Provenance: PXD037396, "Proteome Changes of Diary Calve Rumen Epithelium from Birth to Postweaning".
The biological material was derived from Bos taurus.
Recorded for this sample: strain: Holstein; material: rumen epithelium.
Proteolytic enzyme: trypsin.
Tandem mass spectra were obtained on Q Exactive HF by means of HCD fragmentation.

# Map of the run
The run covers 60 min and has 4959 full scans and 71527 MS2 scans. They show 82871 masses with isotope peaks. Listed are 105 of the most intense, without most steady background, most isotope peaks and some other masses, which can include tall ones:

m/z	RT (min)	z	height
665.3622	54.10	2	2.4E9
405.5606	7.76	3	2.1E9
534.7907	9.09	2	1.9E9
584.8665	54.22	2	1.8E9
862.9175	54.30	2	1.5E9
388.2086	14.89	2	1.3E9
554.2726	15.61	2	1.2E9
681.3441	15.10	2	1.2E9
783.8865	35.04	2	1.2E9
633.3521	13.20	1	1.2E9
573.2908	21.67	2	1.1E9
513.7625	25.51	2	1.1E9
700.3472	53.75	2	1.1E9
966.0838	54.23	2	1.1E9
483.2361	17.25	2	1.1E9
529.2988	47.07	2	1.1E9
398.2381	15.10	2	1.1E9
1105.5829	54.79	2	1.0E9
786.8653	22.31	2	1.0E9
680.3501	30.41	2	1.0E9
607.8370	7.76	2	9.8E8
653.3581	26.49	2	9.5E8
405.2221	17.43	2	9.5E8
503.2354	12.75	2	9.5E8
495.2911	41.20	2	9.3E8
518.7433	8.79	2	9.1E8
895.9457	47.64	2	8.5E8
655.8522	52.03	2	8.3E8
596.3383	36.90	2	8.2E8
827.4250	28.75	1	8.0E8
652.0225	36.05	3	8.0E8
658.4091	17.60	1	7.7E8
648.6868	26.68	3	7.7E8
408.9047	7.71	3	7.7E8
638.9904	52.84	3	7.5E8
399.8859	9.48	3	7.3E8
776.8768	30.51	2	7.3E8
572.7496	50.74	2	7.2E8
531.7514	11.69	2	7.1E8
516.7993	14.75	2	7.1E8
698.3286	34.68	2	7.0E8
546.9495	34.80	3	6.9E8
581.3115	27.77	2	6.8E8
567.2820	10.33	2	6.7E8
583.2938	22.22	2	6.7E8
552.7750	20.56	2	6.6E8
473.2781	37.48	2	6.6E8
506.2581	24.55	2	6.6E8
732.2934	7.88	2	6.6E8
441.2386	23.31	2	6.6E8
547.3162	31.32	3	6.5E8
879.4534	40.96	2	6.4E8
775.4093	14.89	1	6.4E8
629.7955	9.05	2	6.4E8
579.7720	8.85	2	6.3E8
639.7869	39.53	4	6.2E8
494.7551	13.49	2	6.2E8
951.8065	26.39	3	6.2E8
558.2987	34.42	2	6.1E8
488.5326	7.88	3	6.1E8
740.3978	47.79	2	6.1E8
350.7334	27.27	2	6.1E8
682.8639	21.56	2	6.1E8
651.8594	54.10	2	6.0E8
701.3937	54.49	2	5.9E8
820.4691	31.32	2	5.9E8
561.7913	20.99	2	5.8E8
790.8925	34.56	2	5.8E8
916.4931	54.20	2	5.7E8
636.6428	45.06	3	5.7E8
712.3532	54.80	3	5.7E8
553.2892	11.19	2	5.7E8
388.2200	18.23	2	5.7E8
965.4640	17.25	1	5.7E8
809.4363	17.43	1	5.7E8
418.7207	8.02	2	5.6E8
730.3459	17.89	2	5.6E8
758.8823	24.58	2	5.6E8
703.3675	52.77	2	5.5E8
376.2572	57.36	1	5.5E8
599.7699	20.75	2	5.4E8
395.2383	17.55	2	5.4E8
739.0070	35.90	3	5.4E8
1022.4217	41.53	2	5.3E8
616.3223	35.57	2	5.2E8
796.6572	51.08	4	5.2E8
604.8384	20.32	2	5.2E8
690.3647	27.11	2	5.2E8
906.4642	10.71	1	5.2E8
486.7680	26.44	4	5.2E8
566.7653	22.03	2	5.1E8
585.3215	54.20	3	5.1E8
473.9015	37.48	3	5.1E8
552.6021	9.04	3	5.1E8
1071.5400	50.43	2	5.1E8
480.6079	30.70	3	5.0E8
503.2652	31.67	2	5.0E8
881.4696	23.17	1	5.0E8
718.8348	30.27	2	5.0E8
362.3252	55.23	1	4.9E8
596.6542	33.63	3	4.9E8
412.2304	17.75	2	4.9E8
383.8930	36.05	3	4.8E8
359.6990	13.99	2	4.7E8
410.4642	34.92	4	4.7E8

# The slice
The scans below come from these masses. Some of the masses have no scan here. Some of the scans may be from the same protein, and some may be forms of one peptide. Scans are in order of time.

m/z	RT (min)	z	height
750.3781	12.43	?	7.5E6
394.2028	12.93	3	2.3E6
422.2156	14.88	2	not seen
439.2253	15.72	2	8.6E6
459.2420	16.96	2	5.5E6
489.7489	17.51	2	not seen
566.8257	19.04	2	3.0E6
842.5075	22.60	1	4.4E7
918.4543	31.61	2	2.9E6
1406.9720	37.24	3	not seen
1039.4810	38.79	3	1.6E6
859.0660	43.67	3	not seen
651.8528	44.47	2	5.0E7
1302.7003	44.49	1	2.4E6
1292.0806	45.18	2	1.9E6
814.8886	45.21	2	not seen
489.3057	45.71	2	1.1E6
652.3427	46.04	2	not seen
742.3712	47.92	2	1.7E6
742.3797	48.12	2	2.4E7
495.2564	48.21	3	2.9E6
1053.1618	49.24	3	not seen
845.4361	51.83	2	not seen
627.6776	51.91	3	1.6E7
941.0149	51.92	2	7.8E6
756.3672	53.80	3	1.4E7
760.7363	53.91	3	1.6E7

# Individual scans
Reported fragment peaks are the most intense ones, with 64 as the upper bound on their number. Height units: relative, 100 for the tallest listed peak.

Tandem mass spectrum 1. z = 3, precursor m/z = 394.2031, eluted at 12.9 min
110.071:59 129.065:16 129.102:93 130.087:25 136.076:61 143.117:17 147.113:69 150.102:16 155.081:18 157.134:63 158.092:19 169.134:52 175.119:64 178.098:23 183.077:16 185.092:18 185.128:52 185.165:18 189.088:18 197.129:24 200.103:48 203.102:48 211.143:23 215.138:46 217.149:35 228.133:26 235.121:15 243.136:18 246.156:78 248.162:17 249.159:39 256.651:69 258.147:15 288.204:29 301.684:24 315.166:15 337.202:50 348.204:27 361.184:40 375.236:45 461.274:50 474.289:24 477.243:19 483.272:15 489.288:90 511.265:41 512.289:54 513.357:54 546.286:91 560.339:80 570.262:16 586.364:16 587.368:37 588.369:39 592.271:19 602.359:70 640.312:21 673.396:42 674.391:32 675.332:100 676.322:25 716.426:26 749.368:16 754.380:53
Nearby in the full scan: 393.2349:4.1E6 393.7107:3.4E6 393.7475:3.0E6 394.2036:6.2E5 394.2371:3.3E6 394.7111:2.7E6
Fragment assignments: 175.119 is y1, 570.262 is y4, 754.380 is y6, 158.092 is y1-NH3, 203.102 is a2, 110.071 is imm H
Candidate: TEPVALEHER
Chance of being right: 90%
Alternatives: none close
From: Lysophosphatidylserine lipase ABHD12 (ABHD12, Q08DW9)

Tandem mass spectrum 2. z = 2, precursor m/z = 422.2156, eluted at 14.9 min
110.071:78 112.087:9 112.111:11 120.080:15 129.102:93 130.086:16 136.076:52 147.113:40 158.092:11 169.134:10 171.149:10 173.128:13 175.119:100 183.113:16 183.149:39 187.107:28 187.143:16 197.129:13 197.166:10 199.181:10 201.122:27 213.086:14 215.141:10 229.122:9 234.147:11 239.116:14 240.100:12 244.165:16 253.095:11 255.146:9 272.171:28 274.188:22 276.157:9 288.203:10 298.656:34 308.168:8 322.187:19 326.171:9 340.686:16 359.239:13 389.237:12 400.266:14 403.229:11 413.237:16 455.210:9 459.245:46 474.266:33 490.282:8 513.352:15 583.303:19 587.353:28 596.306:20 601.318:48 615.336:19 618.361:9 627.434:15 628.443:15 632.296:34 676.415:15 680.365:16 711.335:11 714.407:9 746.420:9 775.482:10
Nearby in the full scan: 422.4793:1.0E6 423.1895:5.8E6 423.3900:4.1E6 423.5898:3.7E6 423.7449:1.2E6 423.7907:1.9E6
Fragment assignments: 147.113 is y1, 234.147 is y2, 583.303 is y5, 680.365 is y6, 340.686 is y6 2+, 129.102 is y1-H2O, 130.086 is y1-NH3, 136.076 is imm Y
Candidate: YPSYVSK
Chance of being right: 90%
Alternatives: none close
From: Biphenyl hydrolase like (BPHL, F1MFG7)

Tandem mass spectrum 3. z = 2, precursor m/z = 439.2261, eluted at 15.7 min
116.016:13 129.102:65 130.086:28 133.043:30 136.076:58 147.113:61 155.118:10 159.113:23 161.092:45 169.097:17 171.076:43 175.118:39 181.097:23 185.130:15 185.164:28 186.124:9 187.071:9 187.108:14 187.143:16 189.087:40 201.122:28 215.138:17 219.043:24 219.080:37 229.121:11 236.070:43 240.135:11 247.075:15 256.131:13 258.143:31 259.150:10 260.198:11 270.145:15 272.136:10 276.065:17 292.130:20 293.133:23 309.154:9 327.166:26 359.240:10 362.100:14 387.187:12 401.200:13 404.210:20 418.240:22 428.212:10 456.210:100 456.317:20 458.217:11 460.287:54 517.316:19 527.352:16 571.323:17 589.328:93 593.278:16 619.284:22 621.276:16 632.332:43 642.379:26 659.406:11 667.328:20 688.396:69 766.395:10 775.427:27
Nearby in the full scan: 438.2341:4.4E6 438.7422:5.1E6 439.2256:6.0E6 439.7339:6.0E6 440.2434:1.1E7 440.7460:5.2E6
Fragment assignments: 236.070 is y2, 456.317 is b4, 527.352 is b5, 642.379 is b6, 133.043 is imm C(cam)
Candidate: KITIADC[Carbamidomethyl]G
Chance of being right: 50%
Alternatives: none close
From: Peptidyl-prolyl cis-trans isomerase A (PPIA, P62935), if the peptide is right

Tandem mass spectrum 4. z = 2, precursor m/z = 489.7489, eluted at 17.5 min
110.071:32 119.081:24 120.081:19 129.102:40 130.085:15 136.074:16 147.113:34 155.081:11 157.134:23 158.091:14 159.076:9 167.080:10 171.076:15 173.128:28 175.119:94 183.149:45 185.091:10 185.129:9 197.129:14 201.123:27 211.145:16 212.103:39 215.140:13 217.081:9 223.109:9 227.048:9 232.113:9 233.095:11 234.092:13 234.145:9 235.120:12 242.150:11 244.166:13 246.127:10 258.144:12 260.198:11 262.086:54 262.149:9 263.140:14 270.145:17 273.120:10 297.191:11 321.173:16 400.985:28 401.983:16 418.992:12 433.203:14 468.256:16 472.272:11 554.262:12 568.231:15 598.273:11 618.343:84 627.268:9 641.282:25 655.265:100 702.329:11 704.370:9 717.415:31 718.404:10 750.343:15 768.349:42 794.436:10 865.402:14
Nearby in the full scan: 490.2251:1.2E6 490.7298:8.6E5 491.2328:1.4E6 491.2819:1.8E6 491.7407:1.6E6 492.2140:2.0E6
Fragment assignments: 147.113 is y1, 234.145 is y2, 321.173 is y3, 618.343 is y6, 717.415 is y7, 262.086 is b2, 129.102 is y1-H2O, 130.085 is y1-NH3, 234.092 is a2
Candidate: TC[Carbamidomethyl]VPSLSSK
Chance of being right: 99%
Alternatives: none close
From: Junction plakoglobin (JUP, Q8SPJ1)

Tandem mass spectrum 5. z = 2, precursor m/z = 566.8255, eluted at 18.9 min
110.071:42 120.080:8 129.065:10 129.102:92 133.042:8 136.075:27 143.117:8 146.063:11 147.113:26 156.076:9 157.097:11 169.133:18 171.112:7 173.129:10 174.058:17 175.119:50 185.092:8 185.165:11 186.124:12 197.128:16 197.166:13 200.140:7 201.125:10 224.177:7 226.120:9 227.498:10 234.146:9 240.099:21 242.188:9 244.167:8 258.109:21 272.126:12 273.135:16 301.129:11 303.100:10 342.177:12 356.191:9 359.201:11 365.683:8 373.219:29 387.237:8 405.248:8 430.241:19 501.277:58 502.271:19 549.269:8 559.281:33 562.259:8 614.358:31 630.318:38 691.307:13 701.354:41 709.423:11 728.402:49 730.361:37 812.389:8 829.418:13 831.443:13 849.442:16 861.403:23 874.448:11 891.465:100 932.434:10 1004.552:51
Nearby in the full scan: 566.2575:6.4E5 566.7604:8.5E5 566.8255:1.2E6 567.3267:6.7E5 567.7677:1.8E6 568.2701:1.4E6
Fragment assignments: 175.119 is y1, 359.201 is y3, 430.241 is y4, 501.277 is y5, 614.358 is y6, 728.402 is y7, 891.465 is y8, 1004.552 is y9, 242.188 is b2, 405.248 is b3, 342.177 is y3-NH3, 356.191 is y7-NH3 2+, 874.448 is y8-NH3, 224.177 is b2-H2O, 387.237 is b3-H2O, 502.271 is b4-NH3, 136.075 is imm Y
Candidate: KLYNIAAPSR
Chance of being right: 99%
Alternatives: none close
From: Lysophosphatidylserine lipase ABHD12 (ABHD12, Q08DW9)

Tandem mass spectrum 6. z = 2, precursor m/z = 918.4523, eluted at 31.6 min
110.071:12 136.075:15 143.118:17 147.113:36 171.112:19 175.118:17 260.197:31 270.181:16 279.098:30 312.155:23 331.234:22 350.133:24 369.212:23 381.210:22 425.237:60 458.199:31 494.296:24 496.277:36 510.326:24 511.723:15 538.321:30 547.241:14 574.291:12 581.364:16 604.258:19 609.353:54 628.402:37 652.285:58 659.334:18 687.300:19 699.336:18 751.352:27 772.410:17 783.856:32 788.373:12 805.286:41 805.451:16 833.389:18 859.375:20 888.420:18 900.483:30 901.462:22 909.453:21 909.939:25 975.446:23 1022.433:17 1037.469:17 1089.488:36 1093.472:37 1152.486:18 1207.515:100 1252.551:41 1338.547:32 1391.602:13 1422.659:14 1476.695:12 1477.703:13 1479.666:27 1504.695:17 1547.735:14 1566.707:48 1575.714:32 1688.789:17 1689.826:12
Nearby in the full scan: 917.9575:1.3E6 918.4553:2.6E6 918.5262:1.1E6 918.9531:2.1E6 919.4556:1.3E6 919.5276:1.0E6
Fragment assignments: nothing assigned
Candidate: unidentified

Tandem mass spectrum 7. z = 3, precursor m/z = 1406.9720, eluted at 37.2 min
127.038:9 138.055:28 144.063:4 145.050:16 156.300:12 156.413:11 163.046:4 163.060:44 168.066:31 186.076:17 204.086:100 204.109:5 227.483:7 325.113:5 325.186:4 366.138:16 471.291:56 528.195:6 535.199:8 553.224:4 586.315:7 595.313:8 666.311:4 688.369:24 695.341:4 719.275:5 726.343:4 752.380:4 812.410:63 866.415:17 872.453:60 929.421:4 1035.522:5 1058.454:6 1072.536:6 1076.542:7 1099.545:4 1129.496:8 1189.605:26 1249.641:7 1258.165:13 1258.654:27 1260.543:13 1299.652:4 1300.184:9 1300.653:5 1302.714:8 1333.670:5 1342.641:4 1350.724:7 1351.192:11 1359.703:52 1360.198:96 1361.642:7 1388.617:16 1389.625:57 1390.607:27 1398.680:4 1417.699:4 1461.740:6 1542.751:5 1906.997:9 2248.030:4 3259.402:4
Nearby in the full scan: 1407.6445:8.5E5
Fragment assignments: 471.291 is y4, 586.315 is y5, 812.410 is y7, 1099.545 is y10, 695.341 is b7, 866.415 is b9, 1076.542 is b11, 595.313 is b12 2+, 1302.714 is b13, 138.055 is HexNAc fragment, 144.063 is HexNAc fragment, 168.066 is HexNAc-2H2O, 186.076 is HexNAc-H2O, 204.086 is HexNAc, 366.138 is HexHexNAc, 528.195 is Hex2HexNAc, 1258.165 is Y0 2+, 1359.703 is Y1 2+, 325.186 is internal NPI, 553.224 is internal PEDPN, 1360.198 is Y1 2+ isotope
Candidate: GNVVTSHGNPILLN[Glycan:HexNAc2Hex8]SSIPEDPNIK as its M+1 isotope
Chance of being right: 90%
Alternatives: none close
From: 5'-nucleotidase (NT5E, Q05927)

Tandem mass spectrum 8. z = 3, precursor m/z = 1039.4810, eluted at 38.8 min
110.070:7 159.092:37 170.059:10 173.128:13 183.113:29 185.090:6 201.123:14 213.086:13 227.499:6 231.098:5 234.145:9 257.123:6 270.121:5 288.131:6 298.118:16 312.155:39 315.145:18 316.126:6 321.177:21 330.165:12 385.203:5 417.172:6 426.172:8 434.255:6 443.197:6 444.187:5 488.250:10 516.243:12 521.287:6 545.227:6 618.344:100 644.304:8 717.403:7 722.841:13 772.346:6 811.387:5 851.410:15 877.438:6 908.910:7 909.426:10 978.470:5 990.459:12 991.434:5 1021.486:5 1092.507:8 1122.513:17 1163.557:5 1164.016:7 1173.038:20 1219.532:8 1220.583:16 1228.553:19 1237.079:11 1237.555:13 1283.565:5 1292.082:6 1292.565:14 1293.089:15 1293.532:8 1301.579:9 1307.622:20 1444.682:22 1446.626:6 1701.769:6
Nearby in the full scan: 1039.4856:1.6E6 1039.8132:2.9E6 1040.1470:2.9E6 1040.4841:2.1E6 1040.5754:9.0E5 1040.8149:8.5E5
Against scan 4, this peptide measures about 2137.94 Da heavier. Shared peaks include that scan's y2, y3, y6 and y7.
Fragment assignments: 234.145 is y2, 321.177 is y3, 434.255 is y4, 521.287 is y5, 618.344 is y6, 717.403 is y7, 877.438 is y8, 1163.557 is y11, 1220.583 is y12, 1307.622 is y13, 1444.682 is y14, 722.841 is y14 2+, 851.410 is y17 2+, 908.910 is y18 2+, 990.459 is y19 2+, 1122.513 is y21 2+, 1173.038 is y22 2+, 1237.079 is y23 2+, 201.123 is b2, 330.165 is b3, 516.243 is b4, 644.304 is b5, 1164.016 is y22-H2O 2+, 1228.553 is y23-NH3 2+, 1292.082 is y24-H2O 2+, 1292.565 is y24-NH3 2+, 183.113 is b2-H2O, 312.155 is b3-H2O, 1283.565 is b10-NH3, 173.128 is a2, 488.250 is a4, 185.090 is internal PS, 213.086 is internal TE-H2O, 231.098 is internal TE, 257.123 is internal QQ, 288.131 is internal EW-CO, 298.118 is internal EW-H2O, 315.145 is internal WQ, 316.126 is internal EW, 444.187 is internal EWQ, 110.070 is imm H, 159.092 is imm W
Candidate: VTEWQQTYTYDSGIHSGANTC[Carbamidomethyl]VPSLSSK
Chance of being right: 99%
Alternatives: none close
From: Junction plakoglobin (JUP, Q8SPJ1)

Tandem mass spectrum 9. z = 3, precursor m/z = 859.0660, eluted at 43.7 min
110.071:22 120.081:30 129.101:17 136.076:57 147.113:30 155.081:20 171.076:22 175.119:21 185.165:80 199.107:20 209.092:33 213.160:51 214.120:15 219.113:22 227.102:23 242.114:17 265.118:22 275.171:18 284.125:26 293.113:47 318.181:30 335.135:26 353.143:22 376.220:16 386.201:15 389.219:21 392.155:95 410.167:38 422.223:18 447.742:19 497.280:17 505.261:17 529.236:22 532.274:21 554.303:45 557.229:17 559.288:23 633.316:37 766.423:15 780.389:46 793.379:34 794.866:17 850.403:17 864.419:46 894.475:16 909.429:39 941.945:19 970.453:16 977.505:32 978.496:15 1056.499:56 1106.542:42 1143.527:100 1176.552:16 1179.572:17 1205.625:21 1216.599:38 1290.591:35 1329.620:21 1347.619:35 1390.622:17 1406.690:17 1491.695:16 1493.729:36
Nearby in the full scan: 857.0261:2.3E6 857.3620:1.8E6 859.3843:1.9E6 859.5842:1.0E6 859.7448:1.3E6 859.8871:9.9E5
Fragment assignments: 147.113 is y1, 422.223 is y4, 559.288 is y5, 793.379 is y7, 864.419 is y8, 977.505 is y9, 1106.542 is y10, 1205.625 is y11, 1406.690 is y13, 1493.729 is y14, 941.945 is y17 2+, 970.453 is y18 2+, 213.160 is b2, 376.220 is b3, 505.261 is b4, 129.101 is y1-H2O, 185.165 is a2, 110.071 is imm H, 120.081 is imm F, 136.076 is imm Y
Candidate: VLYEMGPEYSSNVELASFHSTSK
Chance of being right: 99%
Alternatives: none close
From: alanine transaminase (GPT2, E1BF40)
Probable co-eluting peptide: EPGSGFSFEFTEQQK (2+, m/z 859.39): 227.102 is b2, 275.171 is y2, 284.125 is b3, 532.274 is y4, 633.316 is y5, 780.389 is y6, 909.429 is y7, 1056.499 is y8, 1143.527 is y9, 1290.591 is y10, 1347.619 is y11

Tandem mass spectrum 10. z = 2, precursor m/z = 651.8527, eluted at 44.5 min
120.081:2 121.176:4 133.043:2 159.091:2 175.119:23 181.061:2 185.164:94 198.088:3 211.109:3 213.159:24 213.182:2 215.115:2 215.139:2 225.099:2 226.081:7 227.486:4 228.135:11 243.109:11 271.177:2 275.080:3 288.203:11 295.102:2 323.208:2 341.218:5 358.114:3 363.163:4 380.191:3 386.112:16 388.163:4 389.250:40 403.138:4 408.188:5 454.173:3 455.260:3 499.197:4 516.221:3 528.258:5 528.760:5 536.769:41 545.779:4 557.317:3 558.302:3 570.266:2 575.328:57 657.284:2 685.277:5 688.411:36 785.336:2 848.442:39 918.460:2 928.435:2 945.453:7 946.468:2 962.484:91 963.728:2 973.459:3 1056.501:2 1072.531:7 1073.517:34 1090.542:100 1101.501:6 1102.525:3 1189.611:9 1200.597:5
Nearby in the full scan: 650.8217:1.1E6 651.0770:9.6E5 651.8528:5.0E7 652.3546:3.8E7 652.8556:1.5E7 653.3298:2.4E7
Fragment assignments: 175.119 is y1, 288.203 is y2, 389.250 is y3, 575.328 is y4, 688.411 is y5, 848.442 is y6, 962.484 is y7, 1090.542 is y8, 545.779 is y8 2+, 1189.611 is y9, 213.159 is b2, 341.218 is b3, 455.260 is b4, 271.177 is y2-NH3, 557.317 is y4-H2O, 558.302 is y4-NH3, 945.453 is y7-NH3, 1072.531 is y8-H2O, 1073.517 is y8-NH3, 536.769 is y8-H2O 2+, 323.208 is b3-H2O, 185.164 is a2, 215.115 is internal QN-CO, 215.139 is internal TL, 228.135 is internal VQ, 243.109 is internal QN, 275.080 is internal NC[Carbamidomethyl], 388.163 is internal NC[Carbamidomethyl]L, 403.138 is internal QNC[Carbamidomethyl], 516.221 is internal QNC[Carbamidomethyl]L, 133.043 is imm C(cam), 159.091 is imm W
Candidate: LVQNC[Carbamidomethyl]LWTLR
Chance of being right: 99%
Alternatives: none close
From: Junction plakoglobin (JUP, Q8SPJ1) (or a close relative)

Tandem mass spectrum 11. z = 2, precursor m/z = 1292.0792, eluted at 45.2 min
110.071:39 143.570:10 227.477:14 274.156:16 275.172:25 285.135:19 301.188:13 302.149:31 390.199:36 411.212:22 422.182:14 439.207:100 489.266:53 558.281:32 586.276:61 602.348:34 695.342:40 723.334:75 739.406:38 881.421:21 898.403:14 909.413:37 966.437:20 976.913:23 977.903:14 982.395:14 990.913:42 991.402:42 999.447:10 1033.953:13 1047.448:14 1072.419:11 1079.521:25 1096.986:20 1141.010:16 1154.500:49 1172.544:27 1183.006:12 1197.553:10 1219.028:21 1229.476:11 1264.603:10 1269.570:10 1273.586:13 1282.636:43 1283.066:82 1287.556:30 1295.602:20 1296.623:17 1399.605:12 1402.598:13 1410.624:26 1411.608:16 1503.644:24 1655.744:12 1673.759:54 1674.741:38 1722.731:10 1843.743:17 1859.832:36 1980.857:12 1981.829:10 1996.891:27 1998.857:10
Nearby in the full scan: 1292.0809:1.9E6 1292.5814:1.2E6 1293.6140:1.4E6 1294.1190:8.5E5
Fragment assignments: 1843.743 is y16, 1047.448 is y18 2+, 1096.986 is y19 2+, 898.403 is b7, 1674.741 is b14, 110.071 is imm H
Candidate: NHHVHLC[Carbamidomethyl]PWSSFDGAESNMDIK as its M+2 isotope
Chance of being right: 50%
Alternatives: GGDKSAAGQAQGSGDGPPHC[Carbamidomethyl]TSAGTRR, probability 15%
From: Serine/threonine-protein kinase MRCK beta (CDC42BPB, E1BP72), if the peptide is right

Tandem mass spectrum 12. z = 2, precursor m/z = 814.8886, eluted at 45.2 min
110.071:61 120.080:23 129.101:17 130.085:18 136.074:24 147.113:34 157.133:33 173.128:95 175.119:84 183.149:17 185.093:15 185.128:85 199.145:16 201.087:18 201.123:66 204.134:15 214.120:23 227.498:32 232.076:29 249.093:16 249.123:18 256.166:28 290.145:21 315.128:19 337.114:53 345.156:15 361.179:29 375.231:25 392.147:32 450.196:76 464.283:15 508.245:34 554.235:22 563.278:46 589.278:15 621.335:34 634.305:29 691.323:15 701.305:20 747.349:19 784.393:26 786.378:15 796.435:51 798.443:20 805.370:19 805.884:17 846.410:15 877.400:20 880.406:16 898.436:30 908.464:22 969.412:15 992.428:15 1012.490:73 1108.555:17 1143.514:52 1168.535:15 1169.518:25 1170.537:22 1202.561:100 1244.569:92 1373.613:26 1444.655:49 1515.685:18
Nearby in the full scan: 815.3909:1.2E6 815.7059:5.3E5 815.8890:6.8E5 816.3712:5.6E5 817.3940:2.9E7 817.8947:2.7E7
Fragment assignments: 175.119 is y1, 361.179 is y3, 508.245 is y4, 621.335 is y5, 784.393 is y6, 898.436 is y7, 1012.490 is y8, 1143.514 is y9, 1244.569 is y10, 1373.613 is y11, 1444.655 is y12, 1515.685 is y13, 185.128 is b2, 256.166 is b3, 157.133 is a2, 805.884 is precursor-H2O 2+, 120.080 is imm F, 136.074 is imm Y
Candidate: IAAETMNNYLFGER
Chance of being right: 99%
Alternatives: none close
From: MKI67 FHA domain-interacting nucleolar phosphoprotein (NIFK, Q3SZM1)

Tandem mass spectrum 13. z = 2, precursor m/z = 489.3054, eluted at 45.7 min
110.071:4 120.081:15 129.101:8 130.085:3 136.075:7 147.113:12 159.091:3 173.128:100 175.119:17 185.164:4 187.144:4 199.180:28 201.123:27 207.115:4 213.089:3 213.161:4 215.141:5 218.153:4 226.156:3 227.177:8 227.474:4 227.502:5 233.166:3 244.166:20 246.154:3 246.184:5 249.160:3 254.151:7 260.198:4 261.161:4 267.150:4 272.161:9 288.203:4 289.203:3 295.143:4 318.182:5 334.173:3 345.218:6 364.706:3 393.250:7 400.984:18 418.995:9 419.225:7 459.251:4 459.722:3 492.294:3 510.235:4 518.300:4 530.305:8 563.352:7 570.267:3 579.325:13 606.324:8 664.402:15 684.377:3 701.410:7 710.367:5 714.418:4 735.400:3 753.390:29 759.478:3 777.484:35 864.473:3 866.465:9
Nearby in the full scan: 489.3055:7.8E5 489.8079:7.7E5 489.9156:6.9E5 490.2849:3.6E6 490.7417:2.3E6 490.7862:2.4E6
Fragment assignments: 147.113 is y1, 246.184 is y2, 393.250 is y3, 563.352 is y5, 664.402 is y6, 777.484 is y7, 201.123 is b2, 129.101 is y1-H2O, 130.085 is y1-NH3, 759.478 is y7-H2O, 714.418 is b7-H2O, 173.128 is a2, 185.164 is internal VL-CO, 187.144 is internal LT-CO, 213.161 is internal VL, 215.141 is internal LT, 233.166 is internal LF-CO, 254.151 is internal LTG-H2O, 261.161 is internal LF, 272.161 is internal LTG, 318.182 is internal GLF, 419.225 is internal TGLF, 120.081 is imm F
Candidate: TVLTGLFVK
Chance of being right: 99%
Alternatives: none close
From: Lipocalin/cytosolic fatty-acid binding domain-containing protein (LOC104969973, G3X700)

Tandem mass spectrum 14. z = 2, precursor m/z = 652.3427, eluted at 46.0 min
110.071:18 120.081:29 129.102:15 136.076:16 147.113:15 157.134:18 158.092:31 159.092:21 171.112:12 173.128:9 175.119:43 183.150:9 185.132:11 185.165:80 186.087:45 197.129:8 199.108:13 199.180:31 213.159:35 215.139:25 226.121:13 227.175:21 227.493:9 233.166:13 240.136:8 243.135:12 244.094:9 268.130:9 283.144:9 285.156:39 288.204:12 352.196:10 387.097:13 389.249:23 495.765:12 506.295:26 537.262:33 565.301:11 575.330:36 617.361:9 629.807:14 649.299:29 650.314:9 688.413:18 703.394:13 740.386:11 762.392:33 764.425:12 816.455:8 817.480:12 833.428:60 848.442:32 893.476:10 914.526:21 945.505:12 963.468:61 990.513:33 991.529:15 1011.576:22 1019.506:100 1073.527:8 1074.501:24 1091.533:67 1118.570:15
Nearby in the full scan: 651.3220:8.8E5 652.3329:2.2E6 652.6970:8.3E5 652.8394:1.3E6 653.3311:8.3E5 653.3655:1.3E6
Against scan 10, this peptide measures about 0.98 Da heavier. The peaks in common include that scan's b2, y1, y2, y3, y4, y5 and y6. Shifted by that mass: scan 10's y7 to 963.468, y8 to 1091.533.
Fragment assignments: 175.119 is y1, 288.204 is y2, 389.249 is y3, 575.330 is y4, 688.413 is y5, 848.442 is y6, 963.468 is y7, 1091.533 is y8, 213.159 is b2, 158.092 is y1-NH3, 1073.527 is y8-H2O, 1074.501 is y8-NH3, 537.262 is y8-H2O 2+, 185.165 is a2, 159.092 is imm W
Candidate: LVQN[Deamidated]C[Carbamidomethyl]LWTLR
Chance of being right: 99%
Alternatives: none close
From: Junction plakoglobin (JUP, Q8SPJ1) (or a close relative)

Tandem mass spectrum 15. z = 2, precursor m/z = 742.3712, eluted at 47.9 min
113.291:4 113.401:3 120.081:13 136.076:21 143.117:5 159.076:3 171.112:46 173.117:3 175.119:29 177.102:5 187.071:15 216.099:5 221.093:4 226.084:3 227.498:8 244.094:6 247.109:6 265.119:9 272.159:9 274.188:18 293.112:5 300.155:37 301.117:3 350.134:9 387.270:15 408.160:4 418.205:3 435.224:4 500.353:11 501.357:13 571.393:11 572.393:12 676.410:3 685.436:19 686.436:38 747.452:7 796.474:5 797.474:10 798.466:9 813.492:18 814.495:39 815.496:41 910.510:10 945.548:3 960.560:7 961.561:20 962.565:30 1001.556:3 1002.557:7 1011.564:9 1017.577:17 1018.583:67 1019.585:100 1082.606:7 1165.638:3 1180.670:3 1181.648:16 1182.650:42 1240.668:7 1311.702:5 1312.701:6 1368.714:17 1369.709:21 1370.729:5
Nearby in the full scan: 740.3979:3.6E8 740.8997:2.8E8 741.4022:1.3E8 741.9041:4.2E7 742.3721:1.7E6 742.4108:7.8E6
Fragment assignments: 175.119 is y1, 676.410 is y6, 747.452 is y7, 910.510 is y8, 1011.564 is y9, 1082.606 is y10, 1240.668 is y12, 1369.709 is y13, 244.094 is b2, 301.117 is b3, 1165.638 is y11-H2O, 226.084 is b2-H2O, 216.099 is a2, 120.081 is imm F, 136.076 is imm Y
Candidate: NEGTATYAAAVLFR
Chance of being right: 90%
Alternatives: none close
From: Junction plakoglobin (JUP, Q8SPJ1)

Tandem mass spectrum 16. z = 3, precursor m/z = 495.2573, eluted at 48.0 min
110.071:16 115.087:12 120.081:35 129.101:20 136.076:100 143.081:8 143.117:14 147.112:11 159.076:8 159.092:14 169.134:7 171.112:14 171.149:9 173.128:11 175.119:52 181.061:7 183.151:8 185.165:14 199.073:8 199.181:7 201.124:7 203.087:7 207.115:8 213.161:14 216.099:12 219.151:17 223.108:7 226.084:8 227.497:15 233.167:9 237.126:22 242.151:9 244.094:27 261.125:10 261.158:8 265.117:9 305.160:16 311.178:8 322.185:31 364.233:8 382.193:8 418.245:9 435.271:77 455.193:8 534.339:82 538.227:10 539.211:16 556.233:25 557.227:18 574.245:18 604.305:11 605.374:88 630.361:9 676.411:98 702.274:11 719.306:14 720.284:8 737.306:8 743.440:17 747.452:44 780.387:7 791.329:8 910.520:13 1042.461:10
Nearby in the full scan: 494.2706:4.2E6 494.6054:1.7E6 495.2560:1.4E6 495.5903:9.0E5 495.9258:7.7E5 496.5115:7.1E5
The same neutral mass as scan 15, at another charge and at about the same time. The peaks in common include that scan's b2, y1, y6, y7 and y8.
Fragment assignments: 175.119 is y1, 322.185 is y2, 435.271 is y3, 534.339 is y4, 605.374 is y5, 676.411 is y6, 747.452 is y7, 910.520 is y8, 244.094 is b2, 574.245 is b6, 737.306 is b7, 305.160 is y2-NH3, 418.245 is y3-NH3, 226.084 is b2-H2O, 455.193 is b5-H2O, 556.233 is b6-H2O, 557.227 is b6-NH3, 719.306 is b7-H2O, 720.284 is b7-NH3, 791.329 is b8-NH3, 216.099 is a2, 115.087 is internal AA-CO, 143.081 is internal AA, 143.117 is internal AV-CO, 159.076 is internal GT, 171.112 is internal AV, 185.165 is internal VL-CO, 213.161 is internal VL, 242.151 is internal AAV, 261.158 is internal LF, 265.117 is internal TY, 120.081 is imm F, 136.076 is imm Y
Candidate: NEGTATYAAAVLFR
Chance of being right: 99%
Alternatives: none close
From: Junction plakoglobin (JUP, Q8SPJ1)

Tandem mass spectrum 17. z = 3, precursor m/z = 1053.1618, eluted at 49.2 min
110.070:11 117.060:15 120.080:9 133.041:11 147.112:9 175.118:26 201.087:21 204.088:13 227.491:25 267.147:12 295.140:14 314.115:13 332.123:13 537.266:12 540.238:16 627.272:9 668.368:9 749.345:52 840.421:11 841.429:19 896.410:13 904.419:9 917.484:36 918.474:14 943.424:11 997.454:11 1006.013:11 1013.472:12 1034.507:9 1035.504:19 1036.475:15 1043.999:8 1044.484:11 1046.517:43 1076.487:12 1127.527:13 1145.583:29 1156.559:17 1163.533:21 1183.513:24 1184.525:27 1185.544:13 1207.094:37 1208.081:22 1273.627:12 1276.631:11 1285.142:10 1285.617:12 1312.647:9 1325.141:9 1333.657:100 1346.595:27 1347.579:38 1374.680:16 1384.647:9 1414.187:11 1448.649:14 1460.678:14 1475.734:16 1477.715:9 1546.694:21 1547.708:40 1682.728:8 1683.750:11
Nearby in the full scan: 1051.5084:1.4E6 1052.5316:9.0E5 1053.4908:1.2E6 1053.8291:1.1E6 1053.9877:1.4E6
Fragment assignments: 175.118 is y1, 917.484 is y8, 1046.517 is y9, 1145.583 is y10, 1273.627 is y11, 1374.680 is y12, 1475.734 is y13, 1156.559 is y21 2+, 1207.094 is y22 2+, 1285.142 is y24 2+, 1333.657 is y25 2+, 201.087 is b2, 332.123 is b3, 1682.728 is b16, 1276.631 is y24-NH3 2+, 1325.141 is y25-NH3 2+, 314.115 is b3-H2O, 133.041 is imm C(cam)
Candidate: EAMC[Carbamidomethyl]PGVTGEDSSLLLTTQVEGQTTNLQR + a sodium ion in place of a proton (+21.982 Da) (site open)
Chance of being right: 40%
Alternatives: none close
From: Junction plakoglobin (JUP, Q8SPJ1), if the peptide is right

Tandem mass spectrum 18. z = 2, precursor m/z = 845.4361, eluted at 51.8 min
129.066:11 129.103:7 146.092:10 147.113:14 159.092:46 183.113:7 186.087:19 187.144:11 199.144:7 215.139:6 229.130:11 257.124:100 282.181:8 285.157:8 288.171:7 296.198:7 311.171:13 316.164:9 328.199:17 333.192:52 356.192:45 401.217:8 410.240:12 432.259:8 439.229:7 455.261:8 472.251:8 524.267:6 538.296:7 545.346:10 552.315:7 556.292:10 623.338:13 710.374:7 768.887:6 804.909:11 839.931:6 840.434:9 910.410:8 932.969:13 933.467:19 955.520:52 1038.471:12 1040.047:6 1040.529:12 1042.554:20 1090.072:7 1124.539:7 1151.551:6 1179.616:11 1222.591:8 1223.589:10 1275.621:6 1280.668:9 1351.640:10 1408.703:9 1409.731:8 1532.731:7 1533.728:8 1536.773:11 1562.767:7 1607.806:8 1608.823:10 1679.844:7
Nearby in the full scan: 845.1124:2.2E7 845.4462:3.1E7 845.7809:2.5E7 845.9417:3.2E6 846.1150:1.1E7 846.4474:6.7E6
Fragment assignments: 556.292 is y4, 1038.471 is y8, 1151.551 is y9, 1222.591 is y10, 1351.640 is y11, 229.130 is y2-NH3, 1223.589 is y10 isotope
Candidate: KPLEALYGFDYFAR
Chance of being right: 90%
Alternatives: none close
From: Biphenyl hydrolase like (BPHL, F1MFG7)

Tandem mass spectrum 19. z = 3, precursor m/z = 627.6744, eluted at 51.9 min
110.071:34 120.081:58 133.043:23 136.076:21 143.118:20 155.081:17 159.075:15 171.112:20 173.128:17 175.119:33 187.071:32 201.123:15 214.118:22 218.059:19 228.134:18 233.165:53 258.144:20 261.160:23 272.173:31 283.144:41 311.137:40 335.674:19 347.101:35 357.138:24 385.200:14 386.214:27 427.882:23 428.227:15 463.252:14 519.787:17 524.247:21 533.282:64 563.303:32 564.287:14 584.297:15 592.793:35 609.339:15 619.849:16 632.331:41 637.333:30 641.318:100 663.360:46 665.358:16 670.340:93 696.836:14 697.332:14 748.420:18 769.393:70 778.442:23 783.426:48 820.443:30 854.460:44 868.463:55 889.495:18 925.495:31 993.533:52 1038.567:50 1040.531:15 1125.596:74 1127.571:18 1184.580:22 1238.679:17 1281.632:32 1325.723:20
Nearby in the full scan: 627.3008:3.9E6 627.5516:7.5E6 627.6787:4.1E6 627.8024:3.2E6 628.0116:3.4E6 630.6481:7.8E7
Fragment assignments: 175.119 is y1, 632.331 is y5, 769.393 is y6, 385.200 is y6 2+, 868.463 is y7, 1038.567 is y9, 519.787 is y9 2+, 1125.596 is y10, 563.303 is y10 2+, 1238.679 is y11, 619.849 is y11 2+, 1325.723 is y12, 663.360 is y12 2+, 748.420 is y14 2+, 820.443 is y16 2+, 228.134 is internal GLG, 258.144 is internal LGS, 110.071 is imm H
Candidate: AGLGSGLSLSGIVHQELSR
Chance of being right: 99%
Alternatives: none close
From: Very long-chain specific acyl-CoA dehydrogenase, mitochondrial (ACADVL, P48818)

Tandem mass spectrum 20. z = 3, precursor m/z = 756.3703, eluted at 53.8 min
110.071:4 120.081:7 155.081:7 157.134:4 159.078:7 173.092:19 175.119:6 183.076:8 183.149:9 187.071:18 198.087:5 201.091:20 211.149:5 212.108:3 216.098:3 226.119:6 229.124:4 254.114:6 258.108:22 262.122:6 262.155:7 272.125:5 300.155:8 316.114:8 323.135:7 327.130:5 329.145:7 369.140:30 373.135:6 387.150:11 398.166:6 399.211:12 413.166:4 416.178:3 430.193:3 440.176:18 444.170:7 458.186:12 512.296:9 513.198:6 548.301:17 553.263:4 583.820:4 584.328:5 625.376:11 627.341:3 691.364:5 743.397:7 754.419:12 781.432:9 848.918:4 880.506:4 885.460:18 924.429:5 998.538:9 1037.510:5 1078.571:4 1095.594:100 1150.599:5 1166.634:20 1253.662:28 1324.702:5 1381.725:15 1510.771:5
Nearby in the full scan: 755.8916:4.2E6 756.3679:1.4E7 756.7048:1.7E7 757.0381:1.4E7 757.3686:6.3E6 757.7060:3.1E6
Fragment assignments: 175.119 is y1, 399.211 is y3, 512.296 is y4, 625.376 is y5, 754.419 is y6, 885.460 is y7, 998.538 is y8, 1095.594 is y9, 548.301 is y9 2+, 1166.634 is y10, 583.820 is y10 2+, 1253.662 is y11, 627.341 is y11 2+, 1324.702 is y12, 1381.725 is y13, 691.364 is y13 2+, 1510.771 is y14, 848.918 is y16 2+, 272.125 is b3, 387.150 is b4, 458.186 is b5, 1078.571 is y9-NH3, 183.076 is b2-H2O, 254.114 is b3-H2O, 369.140 is b4-H2O, 440.176 is b5-H2O, 553.263 is b6-H2O, 173.092 is a2, 430.193 is a5, 187.071 is internal AD, 198.087 is internal GAS-H2O, 216.098 is internal GAS, 258.108 is internal AAD, 300.155 is internal DAI, 316.114 is internal DAE, 329.145 is internal AADA, 373.135 is internal DAEG, 110.071 is imm H
Candidate: EAADAIDAEGASAPLMELLHSR
Chance of being right: 99%
Alternatives: none close
From: Junction plakoglobin (JUP, Q8SPJ1)

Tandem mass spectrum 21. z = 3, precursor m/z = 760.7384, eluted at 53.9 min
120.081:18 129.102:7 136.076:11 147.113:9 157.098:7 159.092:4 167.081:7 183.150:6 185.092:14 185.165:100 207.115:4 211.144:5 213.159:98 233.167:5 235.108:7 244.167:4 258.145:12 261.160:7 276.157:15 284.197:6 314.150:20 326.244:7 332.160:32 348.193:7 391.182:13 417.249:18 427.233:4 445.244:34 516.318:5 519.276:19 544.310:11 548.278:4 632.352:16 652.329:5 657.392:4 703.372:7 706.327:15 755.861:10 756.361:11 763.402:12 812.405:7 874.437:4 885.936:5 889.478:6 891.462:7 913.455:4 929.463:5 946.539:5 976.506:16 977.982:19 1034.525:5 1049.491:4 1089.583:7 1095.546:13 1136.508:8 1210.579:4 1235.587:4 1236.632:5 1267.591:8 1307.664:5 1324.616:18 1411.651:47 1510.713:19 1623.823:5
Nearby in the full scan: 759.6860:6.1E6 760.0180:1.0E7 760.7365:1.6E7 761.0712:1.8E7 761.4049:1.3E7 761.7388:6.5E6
Fragment assignments: 147.113 is y1, 276.157 is y2, 391.182 is y3, 519.276 is y4, 632.352 is y5, 763.402 is y6, 891.462 is y7, 1095.546 is y9, 548.278 is y9 2+, 1210.579 is y10, 1267.591 is y11, 1324.616 is y12, 1411.651 is y13, 706.327 is y13 2+, 1510.713 is y14, 755.861 is y14 2+, 1623.823 is y15, 812.405 is y15 2+, 885.936 is y16 2+, 929.463 is y17 2+, 977.982 is y18 2+, 1034.525 is y19 2+, 213.159 is b2, 326.244 is b3, 657.392 is b6, 129.102 is y1-H2O, 258.145 is y2-H2O, 874.437 is y7-NH3, 185.165 is a2, 157.098 is internal PS-CO, 167.081 is internal PS-H2O, 183.150 is internal LP-CO, 185.092 is internal PS, 207.115 is internal SF-CO, 211.144 is internal LP, 235.108 is internal SF, 261.160 is internal FL, 314.150 is internal PSF-H2O, 332.160 is internal PSF, 348.193 is internal SFL, 445.244 is internal LPSF, 544.310 is internal PSFLV, 120.081 is imm F, 756.361 is y14 2+ isotope
Candidate: VILPSFLVSGGDGFQMIKDEK
Chance of being right: 99%
Alternatives: none close
From: 5'-nucleotidase (NT5E, Q05927)

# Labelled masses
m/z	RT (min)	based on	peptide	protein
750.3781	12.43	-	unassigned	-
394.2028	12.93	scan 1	TEPVALEHER	ABHD12
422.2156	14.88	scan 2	YPSYVSK	BPHL
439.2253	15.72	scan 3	KITIADC[Carbamidomethyl]G (uncertain)	PPIA, if the peptide is right
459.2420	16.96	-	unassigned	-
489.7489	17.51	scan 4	TC[Carbamidomethyl]VPSLSSK	JUP
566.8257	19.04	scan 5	KLYNIAAPSR	ABHD12
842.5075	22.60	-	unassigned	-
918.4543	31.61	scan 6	unassigned	-
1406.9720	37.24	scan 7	GNVVTSHGNPILLN[Glycan:HexNAc2Hex8]SSIPEDPNIK as its M+1 isotope	NT5E
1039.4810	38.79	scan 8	VTEWQQTYTYDSGIHSGANTC[Carbamidomethyl]VPSLSSK	JUP
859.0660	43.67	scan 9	VLYEMGPEYSSNVELASFHSTSK	GPT2
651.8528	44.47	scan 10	LVQNC[Carbamidomethyl]LWTLR	JUP (or a close relative)
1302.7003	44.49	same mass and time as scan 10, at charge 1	LVQNC[Carbamidomethyl]LWTLR	JUP (or a close relative)
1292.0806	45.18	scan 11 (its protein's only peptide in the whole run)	NHHVHLC[Carbamidomethyl]PWSSFDGAESNMDIK as its M+2 isotope (uncertain)	CDC42BPB, if the peptide is right (rests on one peptide)
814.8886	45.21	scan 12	IAAETMNNYLFGER	NIFK
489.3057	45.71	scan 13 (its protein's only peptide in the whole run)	TVLTGLFVK	Lipocalin/cytosolic fatty-acid binding domain-containing protein (G3X700) (rests on one peptide)
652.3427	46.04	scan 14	LVQN[Deamidated]C[Carbamidomethyl]LWTLR	JUP (or a close relative)
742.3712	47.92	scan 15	NEGTATYAAAVLFR	JUP
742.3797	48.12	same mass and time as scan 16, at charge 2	NEGTATYAAAVLFR	JUP
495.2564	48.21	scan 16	NEGTATYAAAVLFR	JUP
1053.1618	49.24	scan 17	EAMC[Carbamidomethyl]PGVTGEDSSLLLTTQVEGQTTNLQR, carrying a sodium ion in place of a proton (+21.982 Da) at an undetermined site (only a guess)	JUP, if the peptide is right
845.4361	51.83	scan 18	KPLEALYGFDYFAR	BPHL
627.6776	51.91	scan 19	AGLGSGLSLSGIVHQELSR	ACADVL
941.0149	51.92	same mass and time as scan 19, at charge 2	AGLGSGLSLSGIVHQELSR	ACADVL
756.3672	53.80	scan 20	EAADAIDAEGASAPLMELLHSR	JUP
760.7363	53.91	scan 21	VILPSFLVSGGDGFQMIKDEK	NT5E

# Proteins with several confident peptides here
- Scans 1 and 5: 2 peptides of Lysophosphatidylserine lipase ABHD12 (ABHD12, Q08DW9). These scans cover residues 5-14 and 343-352 of its 398 residues.
- Scans 2 and 18: 2 peptides of Biphenyl hydrolase like (BPHL, F1MFG7). These scans cover residues 164-170 and 203-216 of its 303 residues.
- Scans 4, 8, 10, 14, 15, 16 and 20: 5 peptides of Junction plakoglobin (JUP, Q8SPJ1). These scans cover residues 13-40, 368-377 and 616-651 of its 745 residues. 1 of the peptides could also come from a close relative. Scan 17 may belong here too.
- Scans 7 and 21: 2 peptides of 5'-nucleotidase (NT5E, Q05927). These scans cover residues 298-321 and 495-515 of its 574 residues.